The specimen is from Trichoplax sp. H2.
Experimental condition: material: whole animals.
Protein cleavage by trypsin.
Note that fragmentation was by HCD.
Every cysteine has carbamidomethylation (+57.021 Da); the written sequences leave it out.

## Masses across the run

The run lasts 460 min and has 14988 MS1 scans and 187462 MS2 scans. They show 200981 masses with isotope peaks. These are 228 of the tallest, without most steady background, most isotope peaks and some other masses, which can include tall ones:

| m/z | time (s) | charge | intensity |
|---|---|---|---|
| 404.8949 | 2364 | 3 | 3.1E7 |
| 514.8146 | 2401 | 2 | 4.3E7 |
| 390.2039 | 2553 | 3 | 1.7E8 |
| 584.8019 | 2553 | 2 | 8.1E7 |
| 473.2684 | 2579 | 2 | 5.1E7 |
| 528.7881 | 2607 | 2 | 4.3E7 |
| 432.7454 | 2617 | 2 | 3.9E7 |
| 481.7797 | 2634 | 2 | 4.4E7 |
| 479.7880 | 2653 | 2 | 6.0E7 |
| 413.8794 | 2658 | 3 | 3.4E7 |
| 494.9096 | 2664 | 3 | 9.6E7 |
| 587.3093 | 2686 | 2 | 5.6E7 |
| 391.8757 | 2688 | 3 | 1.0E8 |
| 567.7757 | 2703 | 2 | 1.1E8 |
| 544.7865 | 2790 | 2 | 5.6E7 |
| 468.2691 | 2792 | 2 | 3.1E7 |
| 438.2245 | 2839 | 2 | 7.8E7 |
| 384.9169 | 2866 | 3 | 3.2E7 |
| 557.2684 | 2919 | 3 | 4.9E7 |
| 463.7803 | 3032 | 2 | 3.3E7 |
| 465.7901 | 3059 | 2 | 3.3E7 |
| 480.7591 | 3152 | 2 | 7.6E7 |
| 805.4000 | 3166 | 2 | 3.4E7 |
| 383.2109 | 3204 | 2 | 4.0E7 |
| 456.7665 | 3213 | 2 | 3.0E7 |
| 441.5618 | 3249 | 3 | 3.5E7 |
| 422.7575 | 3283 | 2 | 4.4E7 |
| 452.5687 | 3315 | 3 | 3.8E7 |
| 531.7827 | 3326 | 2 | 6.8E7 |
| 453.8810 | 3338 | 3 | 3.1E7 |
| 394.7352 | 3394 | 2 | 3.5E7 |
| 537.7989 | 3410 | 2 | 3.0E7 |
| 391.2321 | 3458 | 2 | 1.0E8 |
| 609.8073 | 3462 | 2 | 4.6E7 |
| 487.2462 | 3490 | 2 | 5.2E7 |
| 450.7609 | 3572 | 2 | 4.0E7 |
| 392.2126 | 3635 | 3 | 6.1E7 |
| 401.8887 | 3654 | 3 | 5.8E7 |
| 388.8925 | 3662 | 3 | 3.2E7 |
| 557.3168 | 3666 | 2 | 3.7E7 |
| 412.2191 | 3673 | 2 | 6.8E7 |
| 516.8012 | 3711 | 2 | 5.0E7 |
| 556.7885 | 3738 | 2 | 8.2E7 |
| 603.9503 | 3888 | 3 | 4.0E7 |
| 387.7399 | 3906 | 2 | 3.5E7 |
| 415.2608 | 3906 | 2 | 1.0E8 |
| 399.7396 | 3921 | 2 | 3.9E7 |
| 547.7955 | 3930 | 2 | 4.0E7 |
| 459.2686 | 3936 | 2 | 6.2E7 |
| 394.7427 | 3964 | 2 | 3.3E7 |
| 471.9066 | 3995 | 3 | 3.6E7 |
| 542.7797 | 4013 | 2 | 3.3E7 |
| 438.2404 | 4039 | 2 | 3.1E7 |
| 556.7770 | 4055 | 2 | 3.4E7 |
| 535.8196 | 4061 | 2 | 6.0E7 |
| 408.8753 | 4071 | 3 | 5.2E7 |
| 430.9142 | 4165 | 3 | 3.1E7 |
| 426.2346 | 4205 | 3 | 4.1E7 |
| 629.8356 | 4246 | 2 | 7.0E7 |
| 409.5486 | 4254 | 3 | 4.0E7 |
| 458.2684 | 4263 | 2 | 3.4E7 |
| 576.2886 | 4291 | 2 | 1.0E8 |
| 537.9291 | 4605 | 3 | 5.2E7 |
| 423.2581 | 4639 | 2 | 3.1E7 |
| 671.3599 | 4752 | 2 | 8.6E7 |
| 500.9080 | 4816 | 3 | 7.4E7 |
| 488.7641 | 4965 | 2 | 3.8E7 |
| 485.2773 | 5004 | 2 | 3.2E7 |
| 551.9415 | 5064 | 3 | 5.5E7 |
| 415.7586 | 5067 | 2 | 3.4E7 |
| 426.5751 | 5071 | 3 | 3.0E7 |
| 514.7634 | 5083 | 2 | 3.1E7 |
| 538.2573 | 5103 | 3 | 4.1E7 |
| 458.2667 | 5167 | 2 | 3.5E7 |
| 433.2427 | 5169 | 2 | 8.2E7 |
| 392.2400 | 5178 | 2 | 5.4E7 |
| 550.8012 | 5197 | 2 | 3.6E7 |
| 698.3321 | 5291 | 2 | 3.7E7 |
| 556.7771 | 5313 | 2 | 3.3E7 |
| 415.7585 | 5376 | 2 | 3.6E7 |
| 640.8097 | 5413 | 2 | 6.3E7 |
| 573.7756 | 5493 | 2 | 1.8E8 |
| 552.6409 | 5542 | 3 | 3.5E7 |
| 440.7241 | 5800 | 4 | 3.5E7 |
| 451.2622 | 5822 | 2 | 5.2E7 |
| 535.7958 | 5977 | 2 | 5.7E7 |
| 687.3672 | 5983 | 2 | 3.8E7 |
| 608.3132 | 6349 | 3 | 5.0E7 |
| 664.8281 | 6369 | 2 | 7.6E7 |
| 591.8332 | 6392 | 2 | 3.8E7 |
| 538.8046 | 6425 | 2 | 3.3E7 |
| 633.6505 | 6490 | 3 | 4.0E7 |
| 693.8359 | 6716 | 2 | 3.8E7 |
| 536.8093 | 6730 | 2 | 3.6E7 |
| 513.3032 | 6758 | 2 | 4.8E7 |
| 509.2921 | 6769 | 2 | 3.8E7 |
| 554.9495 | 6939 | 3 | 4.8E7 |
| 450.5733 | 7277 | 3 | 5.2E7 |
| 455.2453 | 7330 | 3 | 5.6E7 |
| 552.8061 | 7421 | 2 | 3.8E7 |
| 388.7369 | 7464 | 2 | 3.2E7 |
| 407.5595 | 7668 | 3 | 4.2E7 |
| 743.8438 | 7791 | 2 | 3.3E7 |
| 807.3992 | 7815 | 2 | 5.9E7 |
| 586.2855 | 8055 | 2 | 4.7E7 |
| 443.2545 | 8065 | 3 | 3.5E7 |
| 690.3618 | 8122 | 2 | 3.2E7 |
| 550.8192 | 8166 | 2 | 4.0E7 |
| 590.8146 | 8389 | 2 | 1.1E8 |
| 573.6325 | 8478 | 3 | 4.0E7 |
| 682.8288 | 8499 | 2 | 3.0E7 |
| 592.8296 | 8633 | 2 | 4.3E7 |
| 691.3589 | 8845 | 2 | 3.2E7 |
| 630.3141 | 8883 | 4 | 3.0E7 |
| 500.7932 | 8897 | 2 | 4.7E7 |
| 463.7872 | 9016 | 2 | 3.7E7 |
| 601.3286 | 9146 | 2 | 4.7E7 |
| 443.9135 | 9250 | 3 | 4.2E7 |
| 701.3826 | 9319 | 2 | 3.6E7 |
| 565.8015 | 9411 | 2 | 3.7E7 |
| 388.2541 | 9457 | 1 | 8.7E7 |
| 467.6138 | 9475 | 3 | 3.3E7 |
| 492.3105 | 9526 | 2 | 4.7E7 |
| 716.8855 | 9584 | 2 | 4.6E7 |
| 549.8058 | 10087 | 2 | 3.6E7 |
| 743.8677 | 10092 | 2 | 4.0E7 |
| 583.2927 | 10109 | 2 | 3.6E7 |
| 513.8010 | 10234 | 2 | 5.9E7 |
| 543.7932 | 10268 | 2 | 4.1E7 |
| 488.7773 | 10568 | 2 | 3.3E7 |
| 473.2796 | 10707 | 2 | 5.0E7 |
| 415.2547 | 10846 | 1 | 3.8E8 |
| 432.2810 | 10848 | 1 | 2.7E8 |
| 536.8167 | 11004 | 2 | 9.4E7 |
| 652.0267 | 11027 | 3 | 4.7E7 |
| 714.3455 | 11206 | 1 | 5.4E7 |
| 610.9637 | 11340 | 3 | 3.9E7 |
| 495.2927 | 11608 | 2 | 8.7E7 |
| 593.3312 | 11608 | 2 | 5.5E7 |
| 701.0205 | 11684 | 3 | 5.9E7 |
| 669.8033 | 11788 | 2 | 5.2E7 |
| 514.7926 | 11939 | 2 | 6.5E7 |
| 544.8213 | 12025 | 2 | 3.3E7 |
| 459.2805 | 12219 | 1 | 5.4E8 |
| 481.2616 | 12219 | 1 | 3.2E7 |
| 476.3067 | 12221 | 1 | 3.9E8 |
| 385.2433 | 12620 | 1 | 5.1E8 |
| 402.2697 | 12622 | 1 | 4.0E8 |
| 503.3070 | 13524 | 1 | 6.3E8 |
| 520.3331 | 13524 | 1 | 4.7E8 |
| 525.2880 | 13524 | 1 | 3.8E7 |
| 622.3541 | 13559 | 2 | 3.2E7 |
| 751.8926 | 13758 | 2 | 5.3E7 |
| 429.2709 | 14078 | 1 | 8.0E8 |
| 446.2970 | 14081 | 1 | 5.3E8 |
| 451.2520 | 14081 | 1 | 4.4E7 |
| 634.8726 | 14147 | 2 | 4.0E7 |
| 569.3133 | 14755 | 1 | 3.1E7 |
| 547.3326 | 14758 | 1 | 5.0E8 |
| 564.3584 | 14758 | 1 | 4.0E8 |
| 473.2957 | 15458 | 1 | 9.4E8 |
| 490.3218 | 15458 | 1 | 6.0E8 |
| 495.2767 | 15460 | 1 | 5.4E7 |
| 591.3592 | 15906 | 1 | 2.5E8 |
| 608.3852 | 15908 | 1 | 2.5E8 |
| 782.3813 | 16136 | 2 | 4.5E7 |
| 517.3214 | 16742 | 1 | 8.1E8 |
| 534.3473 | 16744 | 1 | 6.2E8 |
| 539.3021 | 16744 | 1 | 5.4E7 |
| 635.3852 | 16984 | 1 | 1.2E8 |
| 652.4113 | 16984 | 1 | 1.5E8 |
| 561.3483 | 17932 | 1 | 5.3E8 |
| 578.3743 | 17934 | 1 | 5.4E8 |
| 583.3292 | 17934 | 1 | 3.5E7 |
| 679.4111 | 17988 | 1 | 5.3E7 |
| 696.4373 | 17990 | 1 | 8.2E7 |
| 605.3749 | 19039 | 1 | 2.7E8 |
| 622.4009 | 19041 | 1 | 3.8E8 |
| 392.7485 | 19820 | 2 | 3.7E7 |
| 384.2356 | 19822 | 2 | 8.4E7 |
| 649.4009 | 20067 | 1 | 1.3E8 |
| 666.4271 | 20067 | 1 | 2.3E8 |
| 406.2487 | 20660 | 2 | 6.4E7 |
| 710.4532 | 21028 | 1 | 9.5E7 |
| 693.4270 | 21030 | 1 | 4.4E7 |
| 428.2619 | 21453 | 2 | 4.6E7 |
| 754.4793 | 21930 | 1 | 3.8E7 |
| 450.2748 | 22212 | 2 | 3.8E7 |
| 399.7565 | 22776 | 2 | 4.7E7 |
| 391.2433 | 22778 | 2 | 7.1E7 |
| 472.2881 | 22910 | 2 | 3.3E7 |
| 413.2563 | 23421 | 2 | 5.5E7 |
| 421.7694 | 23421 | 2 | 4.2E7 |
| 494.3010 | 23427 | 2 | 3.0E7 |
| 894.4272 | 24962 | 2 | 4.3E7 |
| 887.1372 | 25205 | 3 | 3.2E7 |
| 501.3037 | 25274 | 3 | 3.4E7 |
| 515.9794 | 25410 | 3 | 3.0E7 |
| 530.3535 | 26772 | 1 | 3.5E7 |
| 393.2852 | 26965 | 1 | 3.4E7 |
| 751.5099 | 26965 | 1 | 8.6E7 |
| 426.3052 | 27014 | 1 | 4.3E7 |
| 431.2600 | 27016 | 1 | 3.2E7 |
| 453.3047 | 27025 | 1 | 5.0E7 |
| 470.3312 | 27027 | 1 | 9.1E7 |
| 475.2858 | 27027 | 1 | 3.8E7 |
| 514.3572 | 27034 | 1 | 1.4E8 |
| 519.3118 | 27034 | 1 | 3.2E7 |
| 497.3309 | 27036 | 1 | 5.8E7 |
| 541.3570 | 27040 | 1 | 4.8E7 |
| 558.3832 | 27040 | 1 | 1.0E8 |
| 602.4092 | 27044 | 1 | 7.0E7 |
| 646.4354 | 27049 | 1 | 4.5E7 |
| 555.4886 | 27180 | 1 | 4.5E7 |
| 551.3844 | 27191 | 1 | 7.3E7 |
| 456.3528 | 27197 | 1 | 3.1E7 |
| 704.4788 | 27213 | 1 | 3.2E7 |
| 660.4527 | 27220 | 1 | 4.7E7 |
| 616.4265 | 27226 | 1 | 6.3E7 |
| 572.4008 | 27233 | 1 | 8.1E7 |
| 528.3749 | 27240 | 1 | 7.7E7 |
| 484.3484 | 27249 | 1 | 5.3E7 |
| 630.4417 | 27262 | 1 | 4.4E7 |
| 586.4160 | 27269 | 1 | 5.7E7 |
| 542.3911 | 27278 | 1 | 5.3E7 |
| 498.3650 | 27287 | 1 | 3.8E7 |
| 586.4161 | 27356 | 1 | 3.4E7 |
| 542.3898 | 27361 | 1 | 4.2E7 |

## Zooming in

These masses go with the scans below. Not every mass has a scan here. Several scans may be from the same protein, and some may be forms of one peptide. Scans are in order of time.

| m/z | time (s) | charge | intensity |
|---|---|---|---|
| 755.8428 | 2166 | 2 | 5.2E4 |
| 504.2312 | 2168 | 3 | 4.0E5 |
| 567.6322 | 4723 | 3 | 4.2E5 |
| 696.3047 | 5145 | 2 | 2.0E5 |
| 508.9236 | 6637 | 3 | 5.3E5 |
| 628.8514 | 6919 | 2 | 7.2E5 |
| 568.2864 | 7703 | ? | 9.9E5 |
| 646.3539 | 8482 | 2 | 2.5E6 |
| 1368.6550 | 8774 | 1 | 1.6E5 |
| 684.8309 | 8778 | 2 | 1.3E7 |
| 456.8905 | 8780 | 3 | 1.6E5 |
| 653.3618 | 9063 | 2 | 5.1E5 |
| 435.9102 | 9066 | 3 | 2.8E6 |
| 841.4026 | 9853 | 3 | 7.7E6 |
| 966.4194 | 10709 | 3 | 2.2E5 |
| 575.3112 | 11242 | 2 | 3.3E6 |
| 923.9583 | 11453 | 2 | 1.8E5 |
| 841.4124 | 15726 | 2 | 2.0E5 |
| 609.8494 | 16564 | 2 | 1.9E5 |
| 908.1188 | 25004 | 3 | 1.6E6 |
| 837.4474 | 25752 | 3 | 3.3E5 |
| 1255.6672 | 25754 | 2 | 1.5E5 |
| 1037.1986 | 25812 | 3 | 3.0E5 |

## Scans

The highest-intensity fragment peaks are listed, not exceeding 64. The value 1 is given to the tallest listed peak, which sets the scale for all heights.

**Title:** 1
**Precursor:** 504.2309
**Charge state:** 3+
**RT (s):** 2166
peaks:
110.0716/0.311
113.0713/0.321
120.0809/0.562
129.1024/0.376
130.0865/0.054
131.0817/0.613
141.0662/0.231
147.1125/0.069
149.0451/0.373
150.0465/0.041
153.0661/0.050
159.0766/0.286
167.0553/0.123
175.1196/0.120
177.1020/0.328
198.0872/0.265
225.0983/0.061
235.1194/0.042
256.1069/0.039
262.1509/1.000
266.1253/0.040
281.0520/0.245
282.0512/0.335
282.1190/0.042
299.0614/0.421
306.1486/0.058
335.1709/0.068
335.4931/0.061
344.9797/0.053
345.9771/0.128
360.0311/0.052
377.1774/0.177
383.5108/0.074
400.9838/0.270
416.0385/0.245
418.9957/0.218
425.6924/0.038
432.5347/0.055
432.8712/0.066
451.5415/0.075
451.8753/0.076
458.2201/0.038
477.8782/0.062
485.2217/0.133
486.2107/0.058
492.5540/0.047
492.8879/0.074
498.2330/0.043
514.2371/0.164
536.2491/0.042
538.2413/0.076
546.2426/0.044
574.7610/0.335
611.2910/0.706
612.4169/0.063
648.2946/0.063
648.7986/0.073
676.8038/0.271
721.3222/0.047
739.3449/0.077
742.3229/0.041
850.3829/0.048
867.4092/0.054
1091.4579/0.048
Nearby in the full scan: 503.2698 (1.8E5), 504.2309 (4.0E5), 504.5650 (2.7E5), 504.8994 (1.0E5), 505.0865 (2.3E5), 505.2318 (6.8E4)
Assignment: GTGFGSHQQPHDSR
Confidence: almost certain
Source protein: Uncharacterized protein (TRIADDRAFT_60007, B3S720, Trichoplax adhaerens)
Annotation: imm H at 110.0716; imm F at 120.0809; a2 at 131.0817; b2-H2O at 141.0662; b2 at 159.0766; y1 at 175.1196; b3-H2O at 198.0872; internal-SH at 225.0983; internal-PH at 235.1194; y2 at 262.1509; internal-HQ at 266.1253; internal-GSH at 282.1190; y5++ at 306.1486; y3 at 377.1774; y7-NH3++ at 425.6924; y11+++ at 432.5347; y11+++ M+1 at 432.8712; y12+++ at 451.5415; y12+++ M+1 at 451.8753; y13+++ at 485.2217; prec-H2O+++ at 498.2330; y4 at 514.2371; y9++ at 546.2426; y10++ at 574.7610; y5 at 611.2910; y11++ at 648.2946; y11++ M+1 at 648.7986; y12++ at 676.8038; y6 at 739.3449; y7-NH3 at 850.3829; y7 at 867.4092

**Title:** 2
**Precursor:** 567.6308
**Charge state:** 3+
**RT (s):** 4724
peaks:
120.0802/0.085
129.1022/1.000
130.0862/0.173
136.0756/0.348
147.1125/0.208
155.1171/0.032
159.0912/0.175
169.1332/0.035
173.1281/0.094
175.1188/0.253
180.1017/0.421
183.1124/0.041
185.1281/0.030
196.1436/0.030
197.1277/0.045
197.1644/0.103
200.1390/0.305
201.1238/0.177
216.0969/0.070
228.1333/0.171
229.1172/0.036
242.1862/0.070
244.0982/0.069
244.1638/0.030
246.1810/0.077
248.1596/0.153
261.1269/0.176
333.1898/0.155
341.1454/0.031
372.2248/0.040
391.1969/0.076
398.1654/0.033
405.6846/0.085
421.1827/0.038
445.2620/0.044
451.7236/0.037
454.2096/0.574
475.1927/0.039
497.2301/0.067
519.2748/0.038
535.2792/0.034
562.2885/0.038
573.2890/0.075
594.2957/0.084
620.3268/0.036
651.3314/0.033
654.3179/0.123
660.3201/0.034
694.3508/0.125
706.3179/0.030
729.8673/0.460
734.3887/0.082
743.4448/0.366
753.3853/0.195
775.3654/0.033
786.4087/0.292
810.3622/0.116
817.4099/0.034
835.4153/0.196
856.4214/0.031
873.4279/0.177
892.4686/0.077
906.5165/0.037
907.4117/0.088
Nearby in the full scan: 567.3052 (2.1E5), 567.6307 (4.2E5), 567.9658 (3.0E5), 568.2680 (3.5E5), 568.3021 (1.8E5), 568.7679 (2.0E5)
Assignment: KQPADNVITNTGVDTK
Confidence: highly likely
Source protein: MYCBP-associated protein (TRIADDRAFT_52329, B3RHZ7, Trichoplax adhaerens)
Annotation: b2-H2O++ at 120.0802; y1-H2O at 129.1022; y1-NH3 at 130.0862; y1 at 147.1125; y2 at 248.1596; y5 at 519.2748; y6 at 620.3268; b6 at 654.3179; b7 at 753.3853; y8-H2O at 817.4099; y8 at 835.4153

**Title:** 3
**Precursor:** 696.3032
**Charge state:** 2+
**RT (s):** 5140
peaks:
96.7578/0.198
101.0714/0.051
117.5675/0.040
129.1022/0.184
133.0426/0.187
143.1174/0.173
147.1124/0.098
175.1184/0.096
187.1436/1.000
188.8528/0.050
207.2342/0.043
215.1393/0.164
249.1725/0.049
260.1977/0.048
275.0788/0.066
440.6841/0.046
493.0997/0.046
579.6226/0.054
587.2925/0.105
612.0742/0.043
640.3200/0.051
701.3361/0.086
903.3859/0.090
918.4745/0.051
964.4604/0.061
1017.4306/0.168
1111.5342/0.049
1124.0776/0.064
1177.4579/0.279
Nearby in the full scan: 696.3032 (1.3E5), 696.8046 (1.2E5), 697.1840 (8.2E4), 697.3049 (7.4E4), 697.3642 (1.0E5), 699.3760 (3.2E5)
Assignment: TICNSDNPEWR
Confidence: almost certain
Source protein: C2 domain-containing protein (TRIADDRAFT_28445, B3S2V0, Trichoplax adhaerens)
Annotation: imm C(cam) at 133.0426; y1 at 175.1184; a2 at 187.1436; b2 at 215.1393; internal-CN at 275.0788; y4 at 587.2925; y5 at 701.3361; y7 at 903.3859; y8 at 1017.4306; y9 at 1177.4579

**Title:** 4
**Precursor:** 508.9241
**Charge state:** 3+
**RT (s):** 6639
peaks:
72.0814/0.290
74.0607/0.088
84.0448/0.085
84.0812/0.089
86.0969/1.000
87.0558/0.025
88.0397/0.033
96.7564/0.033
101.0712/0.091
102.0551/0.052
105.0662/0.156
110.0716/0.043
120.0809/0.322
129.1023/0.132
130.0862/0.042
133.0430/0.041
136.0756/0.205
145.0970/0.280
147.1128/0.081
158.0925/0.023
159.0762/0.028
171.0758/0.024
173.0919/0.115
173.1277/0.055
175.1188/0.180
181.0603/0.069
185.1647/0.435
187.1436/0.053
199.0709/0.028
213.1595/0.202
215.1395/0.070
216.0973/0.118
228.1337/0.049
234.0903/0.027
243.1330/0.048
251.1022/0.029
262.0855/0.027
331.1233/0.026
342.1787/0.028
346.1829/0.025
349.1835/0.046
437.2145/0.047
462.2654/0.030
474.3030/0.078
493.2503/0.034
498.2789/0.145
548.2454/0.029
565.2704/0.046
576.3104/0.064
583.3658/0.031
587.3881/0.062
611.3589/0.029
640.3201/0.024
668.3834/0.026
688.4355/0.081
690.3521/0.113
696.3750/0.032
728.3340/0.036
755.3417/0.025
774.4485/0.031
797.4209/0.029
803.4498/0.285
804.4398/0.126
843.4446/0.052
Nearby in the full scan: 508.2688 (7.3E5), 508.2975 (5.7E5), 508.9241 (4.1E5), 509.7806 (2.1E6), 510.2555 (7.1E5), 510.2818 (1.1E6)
Assignment: RVGQGLGEYQFDR
Confidence: almost certain
Source protein: Ferritin (TRIADDRAFT_37648, B3RTK1, Trichoplax adhaerens)
Annotation: imm V at 72.0814; imm E-H2O at 84.0448; imm L/I at 86.0969; imm D at 88.0397; imm Q at 101.0712; imm E at 102.0551; b2-NH3++ at 120.0809; imm Y at 136.0756; y1-NH3 at 158.0925; y1 at 175.1188; internal-GLG at 228.1337; internal-VGQG at 342.1787; y3 at 437.2145; b5 at 498.2789; y4-NH3 at 548.2454; y4 at 565.2704; a6 at 583.3658; b6 at 611.3589; b7 at 668.3834; y5 at 728.3340; b8 at 797.4209
Likely interfering peptide: LVINNLSSR (2+), giving b2 at 213.1595; y3 at 349.1835; y4 at 462.2654; y5 at 576.3104; y6 at 690.3521

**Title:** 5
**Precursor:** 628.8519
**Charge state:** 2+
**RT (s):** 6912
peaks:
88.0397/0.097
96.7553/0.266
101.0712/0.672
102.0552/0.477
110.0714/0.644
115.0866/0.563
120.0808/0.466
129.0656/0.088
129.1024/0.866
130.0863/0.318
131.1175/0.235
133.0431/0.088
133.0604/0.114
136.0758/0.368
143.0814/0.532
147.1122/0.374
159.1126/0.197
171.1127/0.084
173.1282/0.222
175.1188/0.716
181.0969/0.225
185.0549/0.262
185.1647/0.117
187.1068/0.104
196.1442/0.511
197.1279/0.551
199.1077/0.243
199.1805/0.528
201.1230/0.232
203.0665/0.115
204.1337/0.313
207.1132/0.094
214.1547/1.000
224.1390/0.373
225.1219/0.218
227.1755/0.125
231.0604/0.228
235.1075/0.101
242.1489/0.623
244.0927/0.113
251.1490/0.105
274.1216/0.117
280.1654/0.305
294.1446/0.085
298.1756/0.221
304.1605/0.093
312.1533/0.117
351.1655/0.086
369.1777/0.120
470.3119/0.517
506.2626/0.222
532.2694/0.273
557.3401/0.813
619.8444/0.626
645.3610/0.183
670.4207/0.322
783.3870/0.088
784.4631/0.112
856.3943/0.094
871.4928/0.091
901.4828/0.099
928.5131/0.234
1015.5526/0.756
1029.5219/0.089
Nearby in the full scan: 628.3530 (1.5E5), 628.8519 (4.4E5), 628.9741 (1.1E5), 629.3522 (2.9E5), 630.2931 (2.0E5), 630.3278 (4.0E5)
Assignment: QLSGSNISPVVR
Confidence: almost certain
Source protein: C2 domain-containing protein (TRIADDRAFT_28445, B3S2V0, Trichoplax adhaerens)
Annotation: a1 at 101.0712; y1 at 175.1188; a2 at 214.1547; b2-H2O at 224.1390; b2-NH3 at 225.1219; b2 at 242.1489; internal-ISP-H2O at 280.1654; internal-ISP at 298.1756; b3-NH3 at 312.1533; b4-NH3 at 369.1777; y4 at 470.3119; y5 at 557.3401; prec-H2O++ at 619.8444; y6 at 670.4207; y7 at 784.4631; y8 at 871.4928; y9 at 928.5131; y10 at 1015.5526

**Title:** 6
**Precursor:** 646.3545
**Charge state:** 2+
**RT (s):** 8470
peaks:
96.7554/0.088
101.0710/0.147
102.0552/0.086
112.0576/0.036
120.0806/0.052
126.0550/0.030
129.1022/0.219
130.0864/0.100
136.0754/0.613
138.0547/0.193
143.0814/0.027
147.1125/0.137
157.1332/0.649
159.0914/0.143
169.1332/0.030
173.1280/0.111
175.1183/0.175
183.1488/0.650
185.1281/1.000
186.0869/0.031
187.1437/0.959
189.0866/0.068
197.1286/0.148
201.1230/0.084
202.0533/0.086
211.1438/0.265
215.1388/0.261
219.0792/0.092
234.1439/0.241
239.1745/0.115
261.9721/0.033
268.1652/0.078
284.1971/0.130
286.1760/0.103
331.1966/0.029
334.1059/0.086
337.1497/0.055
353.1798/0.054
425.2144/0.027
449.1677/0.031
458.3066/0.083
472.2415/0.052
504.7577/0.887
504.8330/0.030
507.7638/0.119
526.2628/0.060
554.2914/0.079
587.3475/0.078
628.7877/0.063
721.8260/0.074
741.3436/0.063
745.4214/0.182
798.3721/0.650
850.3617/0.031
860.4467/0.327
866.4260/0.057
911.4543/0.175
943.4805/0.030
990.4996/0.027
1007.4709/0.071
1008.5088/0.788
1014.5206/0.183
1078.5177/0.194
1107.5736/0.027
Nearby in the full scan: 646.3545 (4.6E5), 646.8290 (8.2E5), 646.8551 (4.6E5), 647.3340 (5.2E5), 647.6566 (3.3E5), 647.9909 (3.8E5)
Assignment: AIVPIGSQTSYR
Confidence: almost certain
Source protein: MAM domain-containing protein (TRIADDRAFT_59471, B3S5T7, Trichoplax adhaerens)
Annotation: imm Q at 101.0710; imm Y at 136.0754; a2 at 157.1332; internal-VP-CO at 169.1332; y1 at 175.1183; internal-PI-CO at 183.1488; b2 at 185.1281; internal-TS at 189.0866; internal-VP at 197.1286; internal-PI at 211.1438; internal-PIG at 268.1652; b3 at 284.1971; y3 at 425.2144; y9++ at 504.7577; y4 at 526.2628; y10++ at 554.2914; y6 at 741.3436; y7 at 798.3721; y8 at 911.4543; y9-H2O at 990.4996; y9 at 1008.5088; y10 at 1107.5736

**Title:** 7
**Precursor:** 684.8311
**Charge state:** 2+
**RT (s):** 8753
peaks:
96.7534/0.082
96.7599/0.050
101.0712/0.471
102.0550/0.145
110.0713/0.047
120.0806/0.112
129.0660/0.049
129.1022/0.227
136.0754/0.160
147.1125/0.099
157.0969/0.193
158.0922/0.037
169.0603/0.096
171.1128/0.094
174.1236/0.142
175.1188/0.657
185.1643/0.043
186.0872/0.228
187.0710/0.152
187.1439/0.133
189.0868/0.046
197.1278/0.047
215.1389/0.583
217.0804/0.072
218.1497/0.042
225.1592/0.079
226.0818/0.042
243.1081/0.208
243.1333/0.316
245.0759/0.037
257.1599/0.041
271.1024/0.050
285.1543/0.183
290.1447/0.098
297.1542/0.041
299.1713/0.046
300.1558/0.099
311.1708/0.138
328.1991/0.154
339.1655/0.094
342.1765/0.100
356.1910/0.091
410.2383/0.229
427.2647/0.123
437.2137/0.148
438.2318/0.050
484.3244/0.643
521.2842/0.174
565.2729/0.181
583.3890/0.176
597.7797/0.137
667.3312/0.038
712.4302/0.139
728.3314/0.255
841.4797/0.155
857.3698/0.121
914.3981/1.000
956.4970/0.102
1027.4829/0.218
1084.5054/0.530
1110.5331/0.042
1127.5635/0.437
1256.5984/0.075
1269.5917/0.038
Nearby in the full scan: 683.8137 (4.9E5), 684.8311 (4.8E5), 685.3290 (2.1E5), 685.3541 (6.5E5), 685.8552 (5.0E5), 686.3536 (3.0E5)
Compared with scan 4, the neutral mass is about 156.10 Da lighter. The peaks in common include that scan's y1, y3, y4 and y5. Moved by the same mass: that scan's b5 to 342.1765 (b4 here).
Assignment: VGQGLGEYQFDR
Confidence: almost certain
Source protein: Ferritin (TRIADDRAFT_37648, B3RTK1, Trichoplax adhaerens)
Annotation: imm Q at 101.0712; imm E at 102.0550; imm F at 120.0806; a2 at 129.1022; imm Y at 136.0754; b2 at 157.0969; y1-NH3 at 158.0922; internal-GE-H2O at 169.0603; internal-GL at 171.1128; y1 at 175.1188; internal-GQ at 186.0872; internal-GE at 187.0710; internal-GQG at 243.1081; a3 at 257.1599; b3 at 285.1543; y2 at 290.1447; internal-QGL at 299.1713; b4 at 342.1765; internal-GQGL at 356.1910; y3 at 437.2137; b5-NH3 at 438.2318; y4 at 565.2729; y10-H2O++ at 597.7797; y5 at 728.3314; y6 at 857.3698; y7 at 914.3981; y8 at 1027.4829; y9 at 1084.5054; y11 at 1269.5917
Likely interfering peptide: IEGNDEEVPLVR (2+), giving b2 at 243.1333; b3 at 300.1558; y4 at 484.3244; y5 at 583.3890; y6 at 712.4302; y7 at 841.4797; y8 at 956.4970; y10 at 1127.5635

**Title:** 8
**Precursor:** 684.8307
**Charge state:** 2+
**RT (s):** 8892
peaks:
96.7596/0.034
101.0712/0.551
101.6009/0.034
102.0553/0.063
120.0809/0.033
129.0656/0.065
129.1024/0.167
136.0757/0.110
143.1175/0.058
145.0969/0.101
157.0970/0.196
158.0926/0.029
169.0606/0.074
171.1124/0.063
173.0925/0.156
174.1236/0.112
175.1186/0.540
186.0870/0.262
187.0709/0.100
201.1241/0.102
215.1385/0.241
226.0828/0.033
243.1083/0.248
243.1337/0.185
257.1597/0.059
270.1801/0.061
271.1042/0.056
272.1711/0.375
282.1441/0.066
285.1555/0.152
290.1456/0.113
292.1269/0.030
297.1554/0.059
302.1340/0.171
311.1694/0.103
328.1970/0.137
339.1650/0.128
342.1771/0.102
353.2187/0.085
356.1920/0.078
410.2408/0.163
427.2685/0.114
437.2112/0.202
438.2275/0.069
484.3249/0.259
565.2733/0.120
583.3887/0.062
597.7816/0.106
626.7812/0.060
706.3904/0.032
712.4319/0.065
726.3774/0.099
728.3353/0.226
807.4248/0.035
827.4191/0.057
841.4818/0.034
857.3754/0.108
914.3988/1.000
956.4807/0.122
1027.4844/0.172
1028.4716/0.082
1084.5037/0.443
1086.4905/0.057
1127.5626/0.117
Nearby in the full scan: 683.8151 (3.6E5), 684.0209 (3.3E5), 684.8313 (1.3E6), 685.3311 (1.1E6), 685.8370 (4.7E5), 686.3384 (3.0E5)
Same precursor as scan 7, but 2 min later. Recurring here: scan 7's y2, y3, y4, y5, y6, y7, y8 and y9.
Assignment: VGQGLGEYQFDR
Confidence: almost certain
Source protein: Ferritin (TRIADDRAFT_37648, B3RTK1, Trichoplax adhaerens)
Annotation: imm Q at 101.0712; imm E at 102.0553; imm F at 120.0809; a2 at 129.1024; imm Y at 136.0757; internal-GL-CO at 143.1175; b2 at 157.0970; y1-NH3 at 158.0926; internal-GE-H2O at 169.0606; internal-GL at 171.1124; y1 at 175.1186; internal-GQ at 186.0870; internal-GE at 187.0709; internal-GQG at 243.1083; a3 at 257.1597; b3 at 285.1555; y2 at 290.1456; internal-YQ at 292.1269; b4 at 342.1771; internal-GQGL at 356.1920; y3 at 437.2112; y4 at 565.2733; y10-H2O++ at 597.7816; y11-NH3++ at 626.7812; y5 at 728.3353; y6 at 857.3754; y7 at 914.3988; y8 at 1027.4844; y9 at 1084.5037

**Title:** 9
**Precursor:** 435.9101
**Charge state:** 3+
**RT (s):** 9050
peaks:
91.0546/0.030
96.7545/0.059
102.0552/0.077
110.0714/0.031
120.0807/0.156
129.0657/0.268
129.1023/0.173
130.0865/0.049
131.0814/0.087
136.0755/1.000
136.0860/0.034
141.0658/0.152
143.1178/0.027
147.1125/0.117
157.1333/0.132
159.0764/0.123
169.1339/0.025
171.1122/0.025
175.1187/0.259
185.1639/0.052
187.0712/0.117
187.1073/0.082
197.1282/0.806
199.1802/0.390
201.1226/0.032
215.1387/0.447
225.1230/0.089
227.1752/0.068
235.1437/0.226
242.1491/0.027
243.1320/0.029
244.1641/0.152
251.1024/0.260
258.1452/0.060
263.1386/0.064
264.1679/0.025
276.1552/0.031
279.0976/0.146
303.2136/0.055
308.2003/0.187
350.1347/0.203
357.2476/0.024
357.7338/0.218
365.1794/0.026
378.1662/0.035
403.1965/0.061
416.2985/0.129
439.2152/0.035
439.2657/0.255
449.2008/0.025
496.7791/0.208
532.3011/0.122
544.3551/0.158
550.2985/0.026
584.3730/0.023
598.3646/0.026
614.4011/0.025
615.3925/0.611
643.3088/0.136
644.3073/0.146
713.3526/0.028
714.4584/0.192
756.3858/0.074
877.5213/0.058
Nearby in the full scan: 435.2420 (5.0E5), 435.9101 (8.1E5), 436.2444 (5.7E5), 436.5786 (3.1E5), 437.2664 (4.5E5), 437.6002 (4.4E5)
Assignment: EIADYVAQLKR
Confidence: almost certain
Source protein: Ferritin (TRIADDRAFT_37648, B3RTK1, Trichoplax adhaerens)
Annotation: a1 at 102.0552; imm Y at 136.0755; internal-VA-CO at 143.1178; internal-AD-CO at 159.0764; internal-VA at 171.1122; y1 at 175.1187; internal-AD at 187.0712; a2 at 215.1387; b2-H2O at 225.1230; internal-YV-CO at 235.1437; internal-QL at 242.1491; b2 at 243.1320; internal-DY-CO at 251.1024; internal-YV at 263.1386; y4-NH3++ at 264.1679; internal-DY at 279.0976; y2 at 303.2136; y5++ at 308.2003; internal-ADY at 350.1347; y6++ at 357.7338; internal-DYV at 378.1662; y3 at 416.2985; y7++ at 439.2657; internal-ADYV at 449.2008; y8++ at 496.7791; y9++ at 532.3011; y4 at 544.3551; y5-NH3 at 598.3646; y5 at 615.3925; y6 at 714.4584; y7 at 877.5213

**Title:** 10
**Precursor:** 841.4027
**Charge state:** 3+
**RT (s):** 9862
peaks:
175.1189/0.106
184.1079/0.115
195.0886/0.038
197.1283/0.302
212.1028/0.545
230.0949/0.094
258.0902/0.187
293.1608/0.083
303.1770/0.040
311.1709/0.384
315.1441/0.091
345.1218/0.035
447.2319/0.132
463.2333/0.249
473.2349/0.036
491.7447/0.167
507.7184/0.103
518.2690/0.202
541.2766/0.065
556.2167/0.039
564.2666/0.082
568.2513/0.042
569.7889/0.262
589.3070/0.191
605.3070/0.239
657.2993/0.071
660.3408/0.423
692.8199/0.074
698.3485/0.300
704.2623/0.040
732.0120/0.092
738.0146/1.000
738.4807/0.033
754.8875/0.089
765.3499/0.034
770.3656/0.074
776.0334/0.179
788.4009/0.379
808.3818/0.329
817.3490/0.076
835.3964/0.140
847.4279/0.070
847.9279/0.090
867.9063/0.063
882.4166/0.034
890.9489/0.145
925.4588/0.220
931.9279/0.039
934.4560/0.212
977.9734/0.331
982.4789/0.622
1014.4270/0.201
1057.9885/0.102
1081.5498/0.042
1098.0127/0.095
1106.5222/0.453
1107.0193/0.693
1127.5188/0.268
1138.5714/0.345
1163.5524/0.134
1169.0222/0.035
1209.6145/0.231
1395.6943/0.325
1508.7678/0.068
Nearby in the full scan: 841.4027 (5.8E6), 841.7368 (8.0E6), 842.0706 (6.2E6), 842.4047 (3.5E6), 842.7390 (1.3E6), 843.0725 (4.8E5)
Assignment: VPNPCSSSNAIWAGVGHQAAAGSGAR
Confidence: more likely than not
Annotation: y1 at 175.1189; internal-PN-CO at 184.1079; internal-GH at 195.0886; b2 at 197.1283; internal-PN at 212.1028; internal-PC-CO at 230.0949; internal-PC at 258.0902; b3-H2O at 293.1608; y3 at 303.1770; b3 at 311.1709; internal-WAG at 315.1441; internal-PCS at 345.1218; y5 at 447.2319; y10++ at 463.2333; y11++ at 491.7447; y6 at 518.2690; y12++ at 541.2766; internal-PNPCS at 556.2167; b5 at 568.2513; y13++ at 569.7889; y7 at 589.3070; y14++ at 605.3070; y8 at 660.3408; y15++ at 698.3485; y23+++ at 738.0146; y16++ at 754.8875; y24+++ at 776.0334; y9 at 788.4009; y25+++ at 808.3818; prec-H2O+++ at 835.3964; y18++ at 847.4279; y18++ M+1 at 847.9279; b17++ at 867.9063; y19++ at 890.9489; y10 at 925.4588; b18++ at 931.9279; y20++ at 934.4560; y21++ at 977.9734; y11 at 982.4789; b10 at 1014.4270; y22++ at 1057.9885; y12 at 1081.5498; y23-NH3++ at 1098.0127; y23++ at 1106.5222; y23++ M+1 at 1107.0193; b11 at 1127.5188; y13 at 1138.5714; y24++ at 1163.5524; y14 at 1209.6145; y15 at 1395.6943; y16 at 1508.7678

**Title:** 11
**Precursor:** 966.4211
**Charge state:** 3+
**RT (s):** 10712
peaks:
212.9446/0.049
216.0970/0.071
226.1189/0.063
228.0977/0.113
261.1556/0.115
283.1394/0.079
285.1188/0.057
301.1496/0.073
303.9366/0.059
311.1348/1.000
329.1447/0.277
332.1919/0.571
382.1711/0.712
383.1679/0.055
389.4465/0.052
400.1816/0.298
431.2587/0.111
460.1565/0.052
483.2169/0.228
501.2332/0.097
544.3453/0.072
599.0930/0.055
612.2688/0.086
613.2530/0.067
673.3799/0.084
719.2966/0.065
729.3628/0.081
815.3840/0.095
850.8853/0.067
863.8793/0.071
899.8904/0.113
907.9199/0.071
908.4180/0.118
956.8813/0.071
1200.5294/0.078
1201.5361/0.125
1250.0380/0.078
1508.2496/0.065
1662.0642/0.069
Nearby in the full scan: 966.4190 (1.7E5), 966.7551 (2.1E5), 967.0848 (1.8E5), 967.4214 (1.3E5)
Assignment: no confident match

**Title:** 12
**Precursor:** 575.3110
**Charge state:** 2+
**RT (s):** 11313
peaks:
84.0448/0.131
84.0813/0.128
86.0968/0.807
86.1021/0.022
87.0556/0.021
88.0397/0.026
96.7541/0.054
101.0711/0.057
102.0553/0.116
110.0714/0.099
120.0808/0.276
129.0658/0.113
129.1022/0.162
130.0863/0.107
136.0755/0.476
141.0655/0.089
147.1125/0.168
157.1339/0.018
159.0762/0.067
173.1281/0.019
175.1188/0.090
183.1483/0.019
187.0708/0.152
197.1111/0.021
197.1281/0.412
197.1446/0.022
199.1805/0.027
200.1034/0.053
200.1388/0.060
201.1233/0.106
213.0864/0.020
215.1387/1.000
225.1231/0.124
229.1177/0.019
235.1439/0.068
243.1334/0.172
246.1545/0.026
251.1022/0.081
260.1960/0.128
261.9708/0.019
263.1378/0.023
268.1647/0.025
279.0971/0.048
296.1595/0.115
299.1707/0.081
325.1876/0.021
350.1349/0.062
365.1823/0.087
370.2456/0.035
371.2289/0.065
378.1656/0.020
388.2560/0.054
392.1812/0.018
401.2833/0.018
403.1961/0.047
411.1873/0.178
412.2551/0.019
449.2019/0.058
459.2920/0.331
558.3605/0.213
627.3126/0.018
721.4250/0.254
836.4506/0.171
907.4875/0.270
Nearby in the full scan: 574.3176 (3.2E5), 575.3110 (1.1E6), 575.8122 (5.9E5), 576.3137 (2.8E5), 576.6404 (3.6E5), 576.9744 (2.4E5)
Compared with scan 9, the neutral mass is about 156.10 Da lighter. Shared peaks include that scan's b2. Shifted by that mass: scan 9's y2 to 147.1125 (y1 here), y3 to 260.1960 (y2 here), y4 to 388.2560 (y3 here), y5 to 459.2920 (y4 here), y6 to 558.3605 (y5 here).
Assignment: EIADYVAQLK
Confidence: almost certain
Source protein: Ferritin (TRIADDRAFT_37648, B3RTK1, Trichoplax adhaerens)
Annotation: imm E-H2O at 84.0448; imm K-NH3 at 84.0813; imm L/I at 86.0968; imm D at 88.0397; imm Q at 101.0711; a1 at 102.0553; y1-H2O at 129.1022; y1-NH3 at 130.0863; imm Y at 136.0755; y1 at 147.1125; internal-AD-CO at 159.0762; internal-AD at 187.0708; internal-AQ at 200.1034; a2 at 215.1387; b2-H2O at 225.1231; internal-YV-CO at 235.1439; b2 at 243.1334; internal-DY-CO at 251.1022; y2 at 260.1960; internal-YV at 263.1378; internal-DY at 279.0971; b3-H2O at 296.1595; internal-VAQ at 299.1707; internal-ADY at 350.1349; y3-H2O at 370.2456; y3-NH3 at 371.2289; internal-DYV at 378.1656; y3 at 388.2560; b4-H2O at 411.1873; internal-VAQL at 412.2551; internal-ADYV at 449.2019; y4 at 459.2920; y5 at 558.3605; y6 at 721.4250; y7 at 836.4506; y8 at 907.4875

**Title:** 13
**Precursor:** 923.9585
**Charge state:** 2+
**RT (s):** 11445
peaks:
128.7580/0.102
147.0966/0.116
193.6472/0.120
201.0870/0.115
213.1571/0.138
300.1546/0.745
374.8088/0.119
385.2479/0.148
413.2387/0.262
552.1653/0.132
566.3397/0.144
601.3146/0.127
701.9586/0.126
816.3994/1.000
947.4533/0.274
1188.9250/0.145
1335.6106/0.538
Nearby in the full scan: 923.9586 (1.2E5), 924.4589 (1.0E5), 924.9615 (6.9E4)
Assignment: EAVLVTSEAMPSDAEAVK
Confidence: highly likely
Source protein: deoxyhypusine synthase (TRIADDRAFT_20912, B3RNI1, Trichoplax adhaerens)
Annotation: b2 at 201.0870; b3 at 300.1546; b4 at 413.2387; y9 at 947.4533; y13 at 1335.6106

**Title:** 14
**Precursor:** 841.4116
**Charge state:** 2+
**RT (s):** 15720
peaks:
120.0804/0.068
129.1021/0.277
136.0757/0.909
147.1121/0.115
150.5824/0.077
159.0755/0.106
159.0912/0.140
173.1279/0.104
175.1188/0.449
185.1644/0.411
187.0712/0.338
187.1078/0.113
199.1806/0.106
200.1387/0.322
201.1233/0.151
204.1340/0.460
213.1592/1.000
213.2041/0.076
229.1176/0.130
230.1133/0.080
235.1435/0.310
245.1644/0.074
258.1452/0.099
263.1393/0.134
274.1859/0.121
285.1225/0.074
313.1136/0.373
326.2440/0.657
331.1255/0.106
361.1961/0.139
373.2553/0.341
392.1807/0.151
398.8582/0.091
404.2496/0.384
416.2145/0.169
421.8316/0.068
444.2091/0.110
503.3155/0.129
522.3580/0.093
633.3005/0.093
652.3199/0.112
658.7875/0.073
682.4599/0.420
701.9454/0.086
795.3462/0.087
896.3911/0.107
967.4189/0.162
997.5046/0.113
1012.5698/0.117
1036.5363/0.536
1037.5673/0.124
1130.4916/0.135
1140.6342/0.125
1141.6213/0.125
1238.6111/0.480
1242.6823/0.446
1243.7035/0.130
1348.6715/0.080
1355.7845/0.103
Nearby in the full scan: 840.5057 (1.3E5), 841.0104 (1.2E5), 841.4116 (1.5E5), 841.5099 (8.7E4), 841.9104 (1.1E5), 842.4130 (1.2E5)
Assignment: DASGLSDPYCIVSIGK
Confidence: almost certain
Source protein: C2 domain-containing protein (TRIADDRAFT_28445, B3S2V0, Trichoplax adhaerens)
Annotation: y1-H2O at 129.1021; imm Y at 136.0757; y1 at 147.1121; a2 at 159.0755; b2 at 187.0712; y2-NH3 at 187.1078; y2 at 204.1340; internal-SGL at 258.1452; b4-H2O at 313.1136; b4 at 331.1255; y4 at 404.2496; a5 at 416.2145; b5 at 444.2091; y5 at 503.3155; y9 at 1036.5363; y11 at 1238.6111
Likely interfering peptide: IVIITQSQDPVIVVR (2+), giving y1 at 175.1188; b2 at 213.1592; y2 at 274.1859; b3 at 326.2440; y3 at 373.2553; y6 at 682.4599; y10 at 1140.6342

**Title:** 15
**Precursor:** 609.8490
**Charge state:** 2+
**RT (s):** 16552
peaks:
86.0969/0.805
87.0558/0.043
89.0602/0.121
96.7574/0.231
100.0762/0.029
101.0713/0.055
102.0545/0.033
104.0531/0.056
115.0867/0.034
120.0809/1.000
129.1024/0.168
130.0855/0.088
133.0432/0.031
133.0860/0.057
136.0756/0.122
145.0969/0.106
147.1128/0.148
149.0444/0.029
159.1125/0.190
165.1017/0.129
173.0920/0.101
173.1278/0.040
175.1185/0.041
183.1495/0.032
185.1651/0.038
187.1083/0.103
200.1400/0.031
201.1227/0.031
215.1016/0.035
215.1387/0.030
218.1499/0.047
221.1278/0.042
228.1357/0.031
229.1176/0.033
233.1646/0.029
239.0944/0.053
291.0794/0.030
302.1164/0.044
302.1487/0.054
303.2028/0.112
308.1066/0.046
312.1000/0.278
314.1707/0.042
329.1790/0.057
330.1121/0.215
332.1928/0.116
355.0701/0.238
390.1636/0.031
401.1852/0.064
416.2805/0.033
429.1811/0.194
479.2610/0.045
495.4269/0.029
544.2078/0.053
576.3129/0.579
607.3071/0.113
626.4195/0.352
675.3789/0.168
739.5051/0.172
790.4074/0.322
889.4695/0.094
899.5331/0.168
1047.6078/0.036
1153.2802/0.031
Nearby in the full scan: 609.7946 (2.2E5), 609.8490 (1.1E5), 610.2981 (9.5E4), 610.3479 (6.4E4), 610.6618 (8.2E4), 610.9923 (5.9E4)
Assignment: ATFCLPIIGVK
Confidence: almost certain
Source protein: Ribosome biogenesis protein NSA2 homolog (TRIADDRAFT_54620, B3RSJ5, Trichoplax adhaerens)
Annotation: imm L/I at 86.0969; imm F at 120.0809; y1-H2O at 129.1024; y1-NH3 at 130.0855; imm C(cam) at 133.0432; a2 at 145.0969; y1 at 147.1128; b2 at 173.0920; b3-H2O at 302.1487; y3 at 303.2028; y4 at 416.2805; y6 at 626.4195; y7 at 739.5051; y8 at 899.5331

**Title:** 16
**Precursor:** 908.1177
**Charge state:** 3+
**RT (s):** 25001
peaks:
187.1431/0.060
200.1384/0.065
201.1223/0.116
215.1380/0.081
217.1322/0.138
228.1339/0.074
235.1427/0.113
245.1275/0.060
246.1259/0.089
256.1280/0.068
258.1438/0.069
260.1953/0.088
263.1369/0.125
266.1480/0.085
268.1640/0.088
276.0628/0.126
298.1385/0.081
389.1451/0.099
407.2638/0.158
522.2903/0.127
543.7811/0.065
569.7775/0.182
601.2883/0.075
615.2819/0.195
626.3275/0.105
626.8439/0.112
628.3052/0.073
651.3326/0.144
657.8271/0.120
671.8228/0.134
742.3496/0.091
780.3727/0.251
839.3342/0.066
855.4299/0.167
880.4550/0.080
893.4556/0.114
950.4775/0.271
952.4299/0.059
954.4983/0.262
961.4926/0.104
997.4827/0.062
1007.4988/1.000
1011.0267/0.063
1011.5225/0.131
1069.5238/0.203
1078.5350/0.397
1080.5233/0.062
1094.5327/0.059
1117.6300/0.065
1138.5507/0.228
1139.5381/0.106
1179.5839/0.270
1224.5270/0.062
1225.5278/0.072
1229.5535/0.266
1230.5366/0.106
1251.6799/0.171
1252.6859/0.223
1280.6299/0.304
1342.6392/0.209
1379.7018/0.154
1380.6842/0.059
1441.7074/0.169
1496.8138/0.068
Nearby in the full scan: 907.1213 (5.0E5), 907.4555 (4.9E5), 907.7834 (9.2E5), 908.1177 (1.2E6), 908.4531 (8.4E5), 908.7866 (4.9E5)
Assignment: YVVEHNLVDCIVTTAGGIEEDFIK via the M+1 peak
Confidence: almost certain
Source protein: deoxyhypusine synthase (TRIADDRAFT_20912, B3RNI1, Trichoplax adhaerens)
Annotation: internal-NL-CO at 200.1384; internal-VT at 201.1223; internal-NL at 228.1339; a2 at 235.1427; b2-H2O at 245.1275; y2 at 260.1953; b2 at 263.1369; internal-DC at 276.0628; internal-DCI at 389.1451; y3 at 407.2638; y4 at 522.2903; b10++ at 615.2819; b5 at 628.3052; y5 at 651.3326; b11++ at 671.8228; b6 at 742.3496; y6 at 780.3727; b7 at 855.4299; y7 at 893.4556; y8 at 950.4775; b8 at 954.4983; y9 at 1007.4988; b9 at 1069.5238; y10 at 1078.5350; y11 at 1179.5839; b10 at 1229.5535; y12 at 1280.6299; b11 at 1342.6392; y13 at 1379.7018; b12 at 1441.7074

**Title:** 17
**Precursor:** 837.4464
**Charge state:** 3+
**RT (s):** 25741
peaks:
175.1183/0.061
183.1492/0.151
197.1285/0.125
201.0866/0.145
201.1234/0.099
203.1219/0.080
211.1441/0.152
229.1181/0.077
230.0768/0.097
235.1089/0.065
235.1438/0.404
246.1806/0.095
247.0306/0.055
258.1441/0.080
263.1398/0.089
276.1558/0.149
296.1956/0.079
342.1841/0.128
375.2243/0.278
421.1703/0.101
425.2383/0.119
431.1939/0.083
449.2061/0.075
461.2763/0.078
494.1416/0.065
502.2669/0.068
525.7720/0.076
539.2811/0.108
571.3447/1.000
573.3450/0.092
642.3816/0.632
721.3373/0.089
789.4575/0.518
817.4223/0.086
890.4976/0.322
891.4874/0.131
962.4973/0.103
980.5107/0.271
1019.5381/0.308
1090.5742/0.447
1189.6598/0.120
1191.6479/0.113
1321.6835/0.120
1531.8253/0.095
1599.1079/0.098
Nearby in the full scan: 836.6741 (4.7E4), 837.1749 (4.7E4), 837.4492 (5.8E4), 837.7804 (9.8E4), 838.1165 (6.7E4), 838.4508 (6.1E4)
Assignment: VYGEASILFPLMVAETFAPVVEK
Confidence: almost certain
Source protein: deoxyhypusine synthase (TRIADDRAFT_20912, B3RNI1, Trichoplax adhaerens)
Annotation: internal-PL-CO at 183.1492; internal-PV at 197.1285; internal-EA at 201.0866; internal-SI at 201.1234; internal-PL at 211.1441; internal-VE at 229.1181; a2 at 235.1438; y2-H2O at 258.1441; b2 at 263.1398; y2 at 276.1558; internal-PVV at 296.1956; internal-PLM at 342.1841; y3 at 375.2243; internal-YGEA at 421.1703; internal-PVVE at 425.2383; b4-H2O at 431.1939; b4 at 449.2061; internal-SILF at 461.2763; y5 at 571.3447; y6 at 642.3816; y7 at 789.4575; y8 at 890.4976; b9-H2O at 962.4973; b9 at 980.5107; y9 at 1019.5381; y10 at 1090.5742; y11 at 1189.6598; b12 at 1321.6835

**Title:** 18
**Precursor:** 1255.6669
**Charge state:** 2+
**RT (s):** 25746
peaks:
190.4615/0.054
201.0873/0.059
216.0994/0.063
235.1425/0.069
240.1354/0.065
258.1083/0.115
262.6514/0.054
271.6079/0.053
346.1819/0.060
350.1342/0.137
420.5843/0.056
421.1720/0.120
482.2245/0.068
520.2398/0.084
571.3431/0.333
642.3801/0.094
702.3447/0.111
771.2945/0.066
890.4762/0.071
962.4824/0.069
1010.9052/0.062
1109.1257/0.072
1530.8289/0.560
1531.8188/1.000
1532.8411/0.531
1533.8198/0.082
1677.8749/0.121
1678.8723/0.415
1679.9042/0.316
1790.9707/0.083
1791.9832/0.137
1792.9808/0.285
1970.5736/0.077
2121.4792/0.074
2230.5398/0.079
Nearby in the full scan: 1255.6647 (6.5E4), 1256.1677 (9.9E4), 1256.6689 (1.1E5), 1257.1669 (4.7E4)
Assignment: VYGEASILFPLMVAETFAPVVEK
Confidence: highly likely
Source protein: deoxyhypusine synthase (TRIADDRAFT_20912, B3RNI1, Trichoplax adhaerens)
Annotation: a2 at 235.1425; internal-GEA at 258.1083; internal-YGE at 350.1342; internal-YGEA at 421.1720; b5 at 520.2398; y5 at 571.3431; y6 at 642.3801; b7-H2O at 702.3447; y14 at 1530.8289; y15 at 1677.8749; y16 at 1790.9707; y16 M+1 at 1791.9832; y16 M+2 at 1792.9808

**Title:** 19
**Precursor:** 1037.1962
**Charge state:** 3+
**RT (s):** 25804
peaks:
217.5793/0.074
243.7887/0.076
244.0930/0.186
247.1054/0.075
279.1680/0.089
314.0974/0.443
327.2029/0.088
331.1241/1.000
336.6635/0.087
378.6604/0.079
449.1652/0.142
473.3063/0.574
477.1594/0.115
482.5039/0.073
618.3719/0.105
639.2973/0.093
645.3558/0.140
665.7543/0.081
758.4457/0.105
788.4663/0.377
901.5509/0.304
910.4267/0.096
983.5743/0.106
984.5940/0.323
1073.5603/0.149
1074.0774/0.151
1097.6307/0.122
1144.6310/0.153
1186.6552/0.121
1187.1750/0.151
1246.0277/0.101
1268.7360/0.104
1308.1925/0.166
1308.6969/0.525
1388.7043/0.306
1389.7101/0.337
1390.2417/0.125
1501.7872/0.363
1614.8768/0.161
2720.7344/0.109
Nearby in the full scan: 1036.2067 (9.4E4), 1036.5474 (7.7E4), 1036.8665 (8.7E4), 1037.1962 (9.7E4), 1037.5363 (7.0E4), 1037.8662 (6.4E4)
Assignment: SNEYGGELLAAFELLLDEGADLPFAPTKK via the M+1 peak
Confidence: highly likely
Source protein: C2 domain-containing protein (TRIADDRAFT_28445, B3S2V0, Trichoplax adhaerens)
Annotation: internal-NE at 244.0930; b3-NH3 at 314.0974; internal-PTK at 327.2029; b3 at 331.1241; y4 at 473.3063; b4-NH3 at 477.1594; y7 at 788.4663; y8 at 901.5509; y20++ at 1073.5603; y11 at 1144.6310; y22++ at 1186.6552; y25++ at 1308.1925; y25++ M+1 at 1308.6969; y13 at 1388.7043; y26++ at 1389.7101; y14 at 1501.7872; y15 at 1614.8768

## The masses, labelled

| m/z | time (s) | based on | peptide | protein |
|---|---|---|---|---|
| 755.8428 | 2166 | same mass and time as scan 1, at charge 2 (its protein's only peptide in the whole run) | GTGFGSHQQPHDSR | Uncharacterized protein (B3S720) (rests on one peptide) |
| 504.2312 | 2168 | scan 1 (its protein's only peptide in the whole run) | GTGFGSHQQPHDSR | Uncharacterized protein (B3S720) (rests on one peptide) |
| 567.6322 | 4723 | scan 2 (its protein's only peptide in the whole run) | KQPADNVITNTGVDTK | MYCBP-associated protein (B3RHZ7) (rests on one peptide) |
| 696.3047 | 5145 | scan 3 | TICNSDNPEWR | C2 domain-containing protein (B3S2V0) |
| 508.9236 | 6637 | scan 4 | RVGQGLGEYQFDR | Ferritin (B3RTK1) |
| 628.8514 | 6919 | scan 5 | QLSGSNISPVVR | C2 domain-containing protein (B3S2V0) |
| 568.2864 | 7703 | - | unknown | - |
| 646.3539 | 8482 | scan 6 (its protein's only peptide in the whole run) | AIVPIGSQTSYR | MAM domain-containing protein (B3S5T7) (rests on one peptide) |
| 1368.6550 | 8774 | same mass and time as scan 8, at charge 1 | VGQGLGEYQFDR | Ferritin (B3RTK1) |
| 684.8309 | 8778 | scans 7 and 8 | VGQGLGEYQFDR | Ferritin (B3RTK1) |
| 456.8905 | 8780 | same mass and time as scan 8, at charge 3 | VGQGLGEYQFDR | Ferritin (B3RTK1) |
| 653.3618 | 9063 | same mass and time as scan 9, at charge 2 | EIADYVAQLKR | Ferritin (B3RTK1) |
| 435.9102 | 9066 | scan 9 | EIADYVAQLKR | Ferritin (B3RTK1) |
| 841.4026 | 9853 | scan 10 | VPNPCSSSNAIWAGVGHQAAAGSGAR (uncertain) | - |
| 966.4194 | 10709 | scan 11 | unknown | - |
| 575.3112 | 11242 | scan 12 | EIADYVAQLK | Ferritin (B3RTK1) |
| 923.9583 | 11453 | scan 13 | EAVLVTSEAMPSDAEAVK | deoxyhypusine synthase (B3RNI1) |
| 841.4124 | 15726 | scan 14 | DASGLSDPYCIVSIGK | C2 domain-containing protein (B3S2V0) |
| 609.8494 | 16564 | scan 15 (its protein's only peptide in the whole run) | ATFCLPIIGVK | Ribosome biogenesis protein NSA2 homolog (B3RSJ5) (rests on one peptide) |
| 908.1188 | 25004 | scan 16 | YVVEHNLVDCIVTTAGGIEEDFIK via the M+1 peak | deoxyhypusine synthase (B3RNI1) |
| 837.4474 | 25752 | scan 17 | VYGEASILFPLMVAETFAPVVEK | deoxyhypusine synthase (B3RNI1) |
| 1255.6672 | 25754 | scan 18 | VYGEASILFPLMVAETFAPVVEK | deoxyhypusine synthase (B3RNI1) |
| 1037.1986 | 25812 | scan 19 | SNEYGGELLAAFELLLDEGADLPFAPTKK via the M+1 peak | C2 domain-containing protein (B3S2V0) |

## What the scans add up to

- Scans 3, 5, 14 and 19: 4 peptides of C2 domain-containing protein (TRIADDRAFT_28445, B3S2V0, Trichoplax adhaerens). These scans cover residues 155-166, 357-367, 1171-1199 and 1484-1499 of its 1964 residues.
- Scans 4, 7, 8, 9 and 12: 4 peptides of Ferritin (TRIADDRAFT_37648, B3RTK1, Trichoplax adhaerens). These scans cover residues 144-166 of its 172 residues.
- Scans 13, 16, 17 and 18: 3 peptides of deoxyhypusine synthase (TRIADDRAFT_20912, B3RNI1, Trichoplax adhaerens). These scans cover residues 11-28, 115-138 and 336-358 of its 369 residues.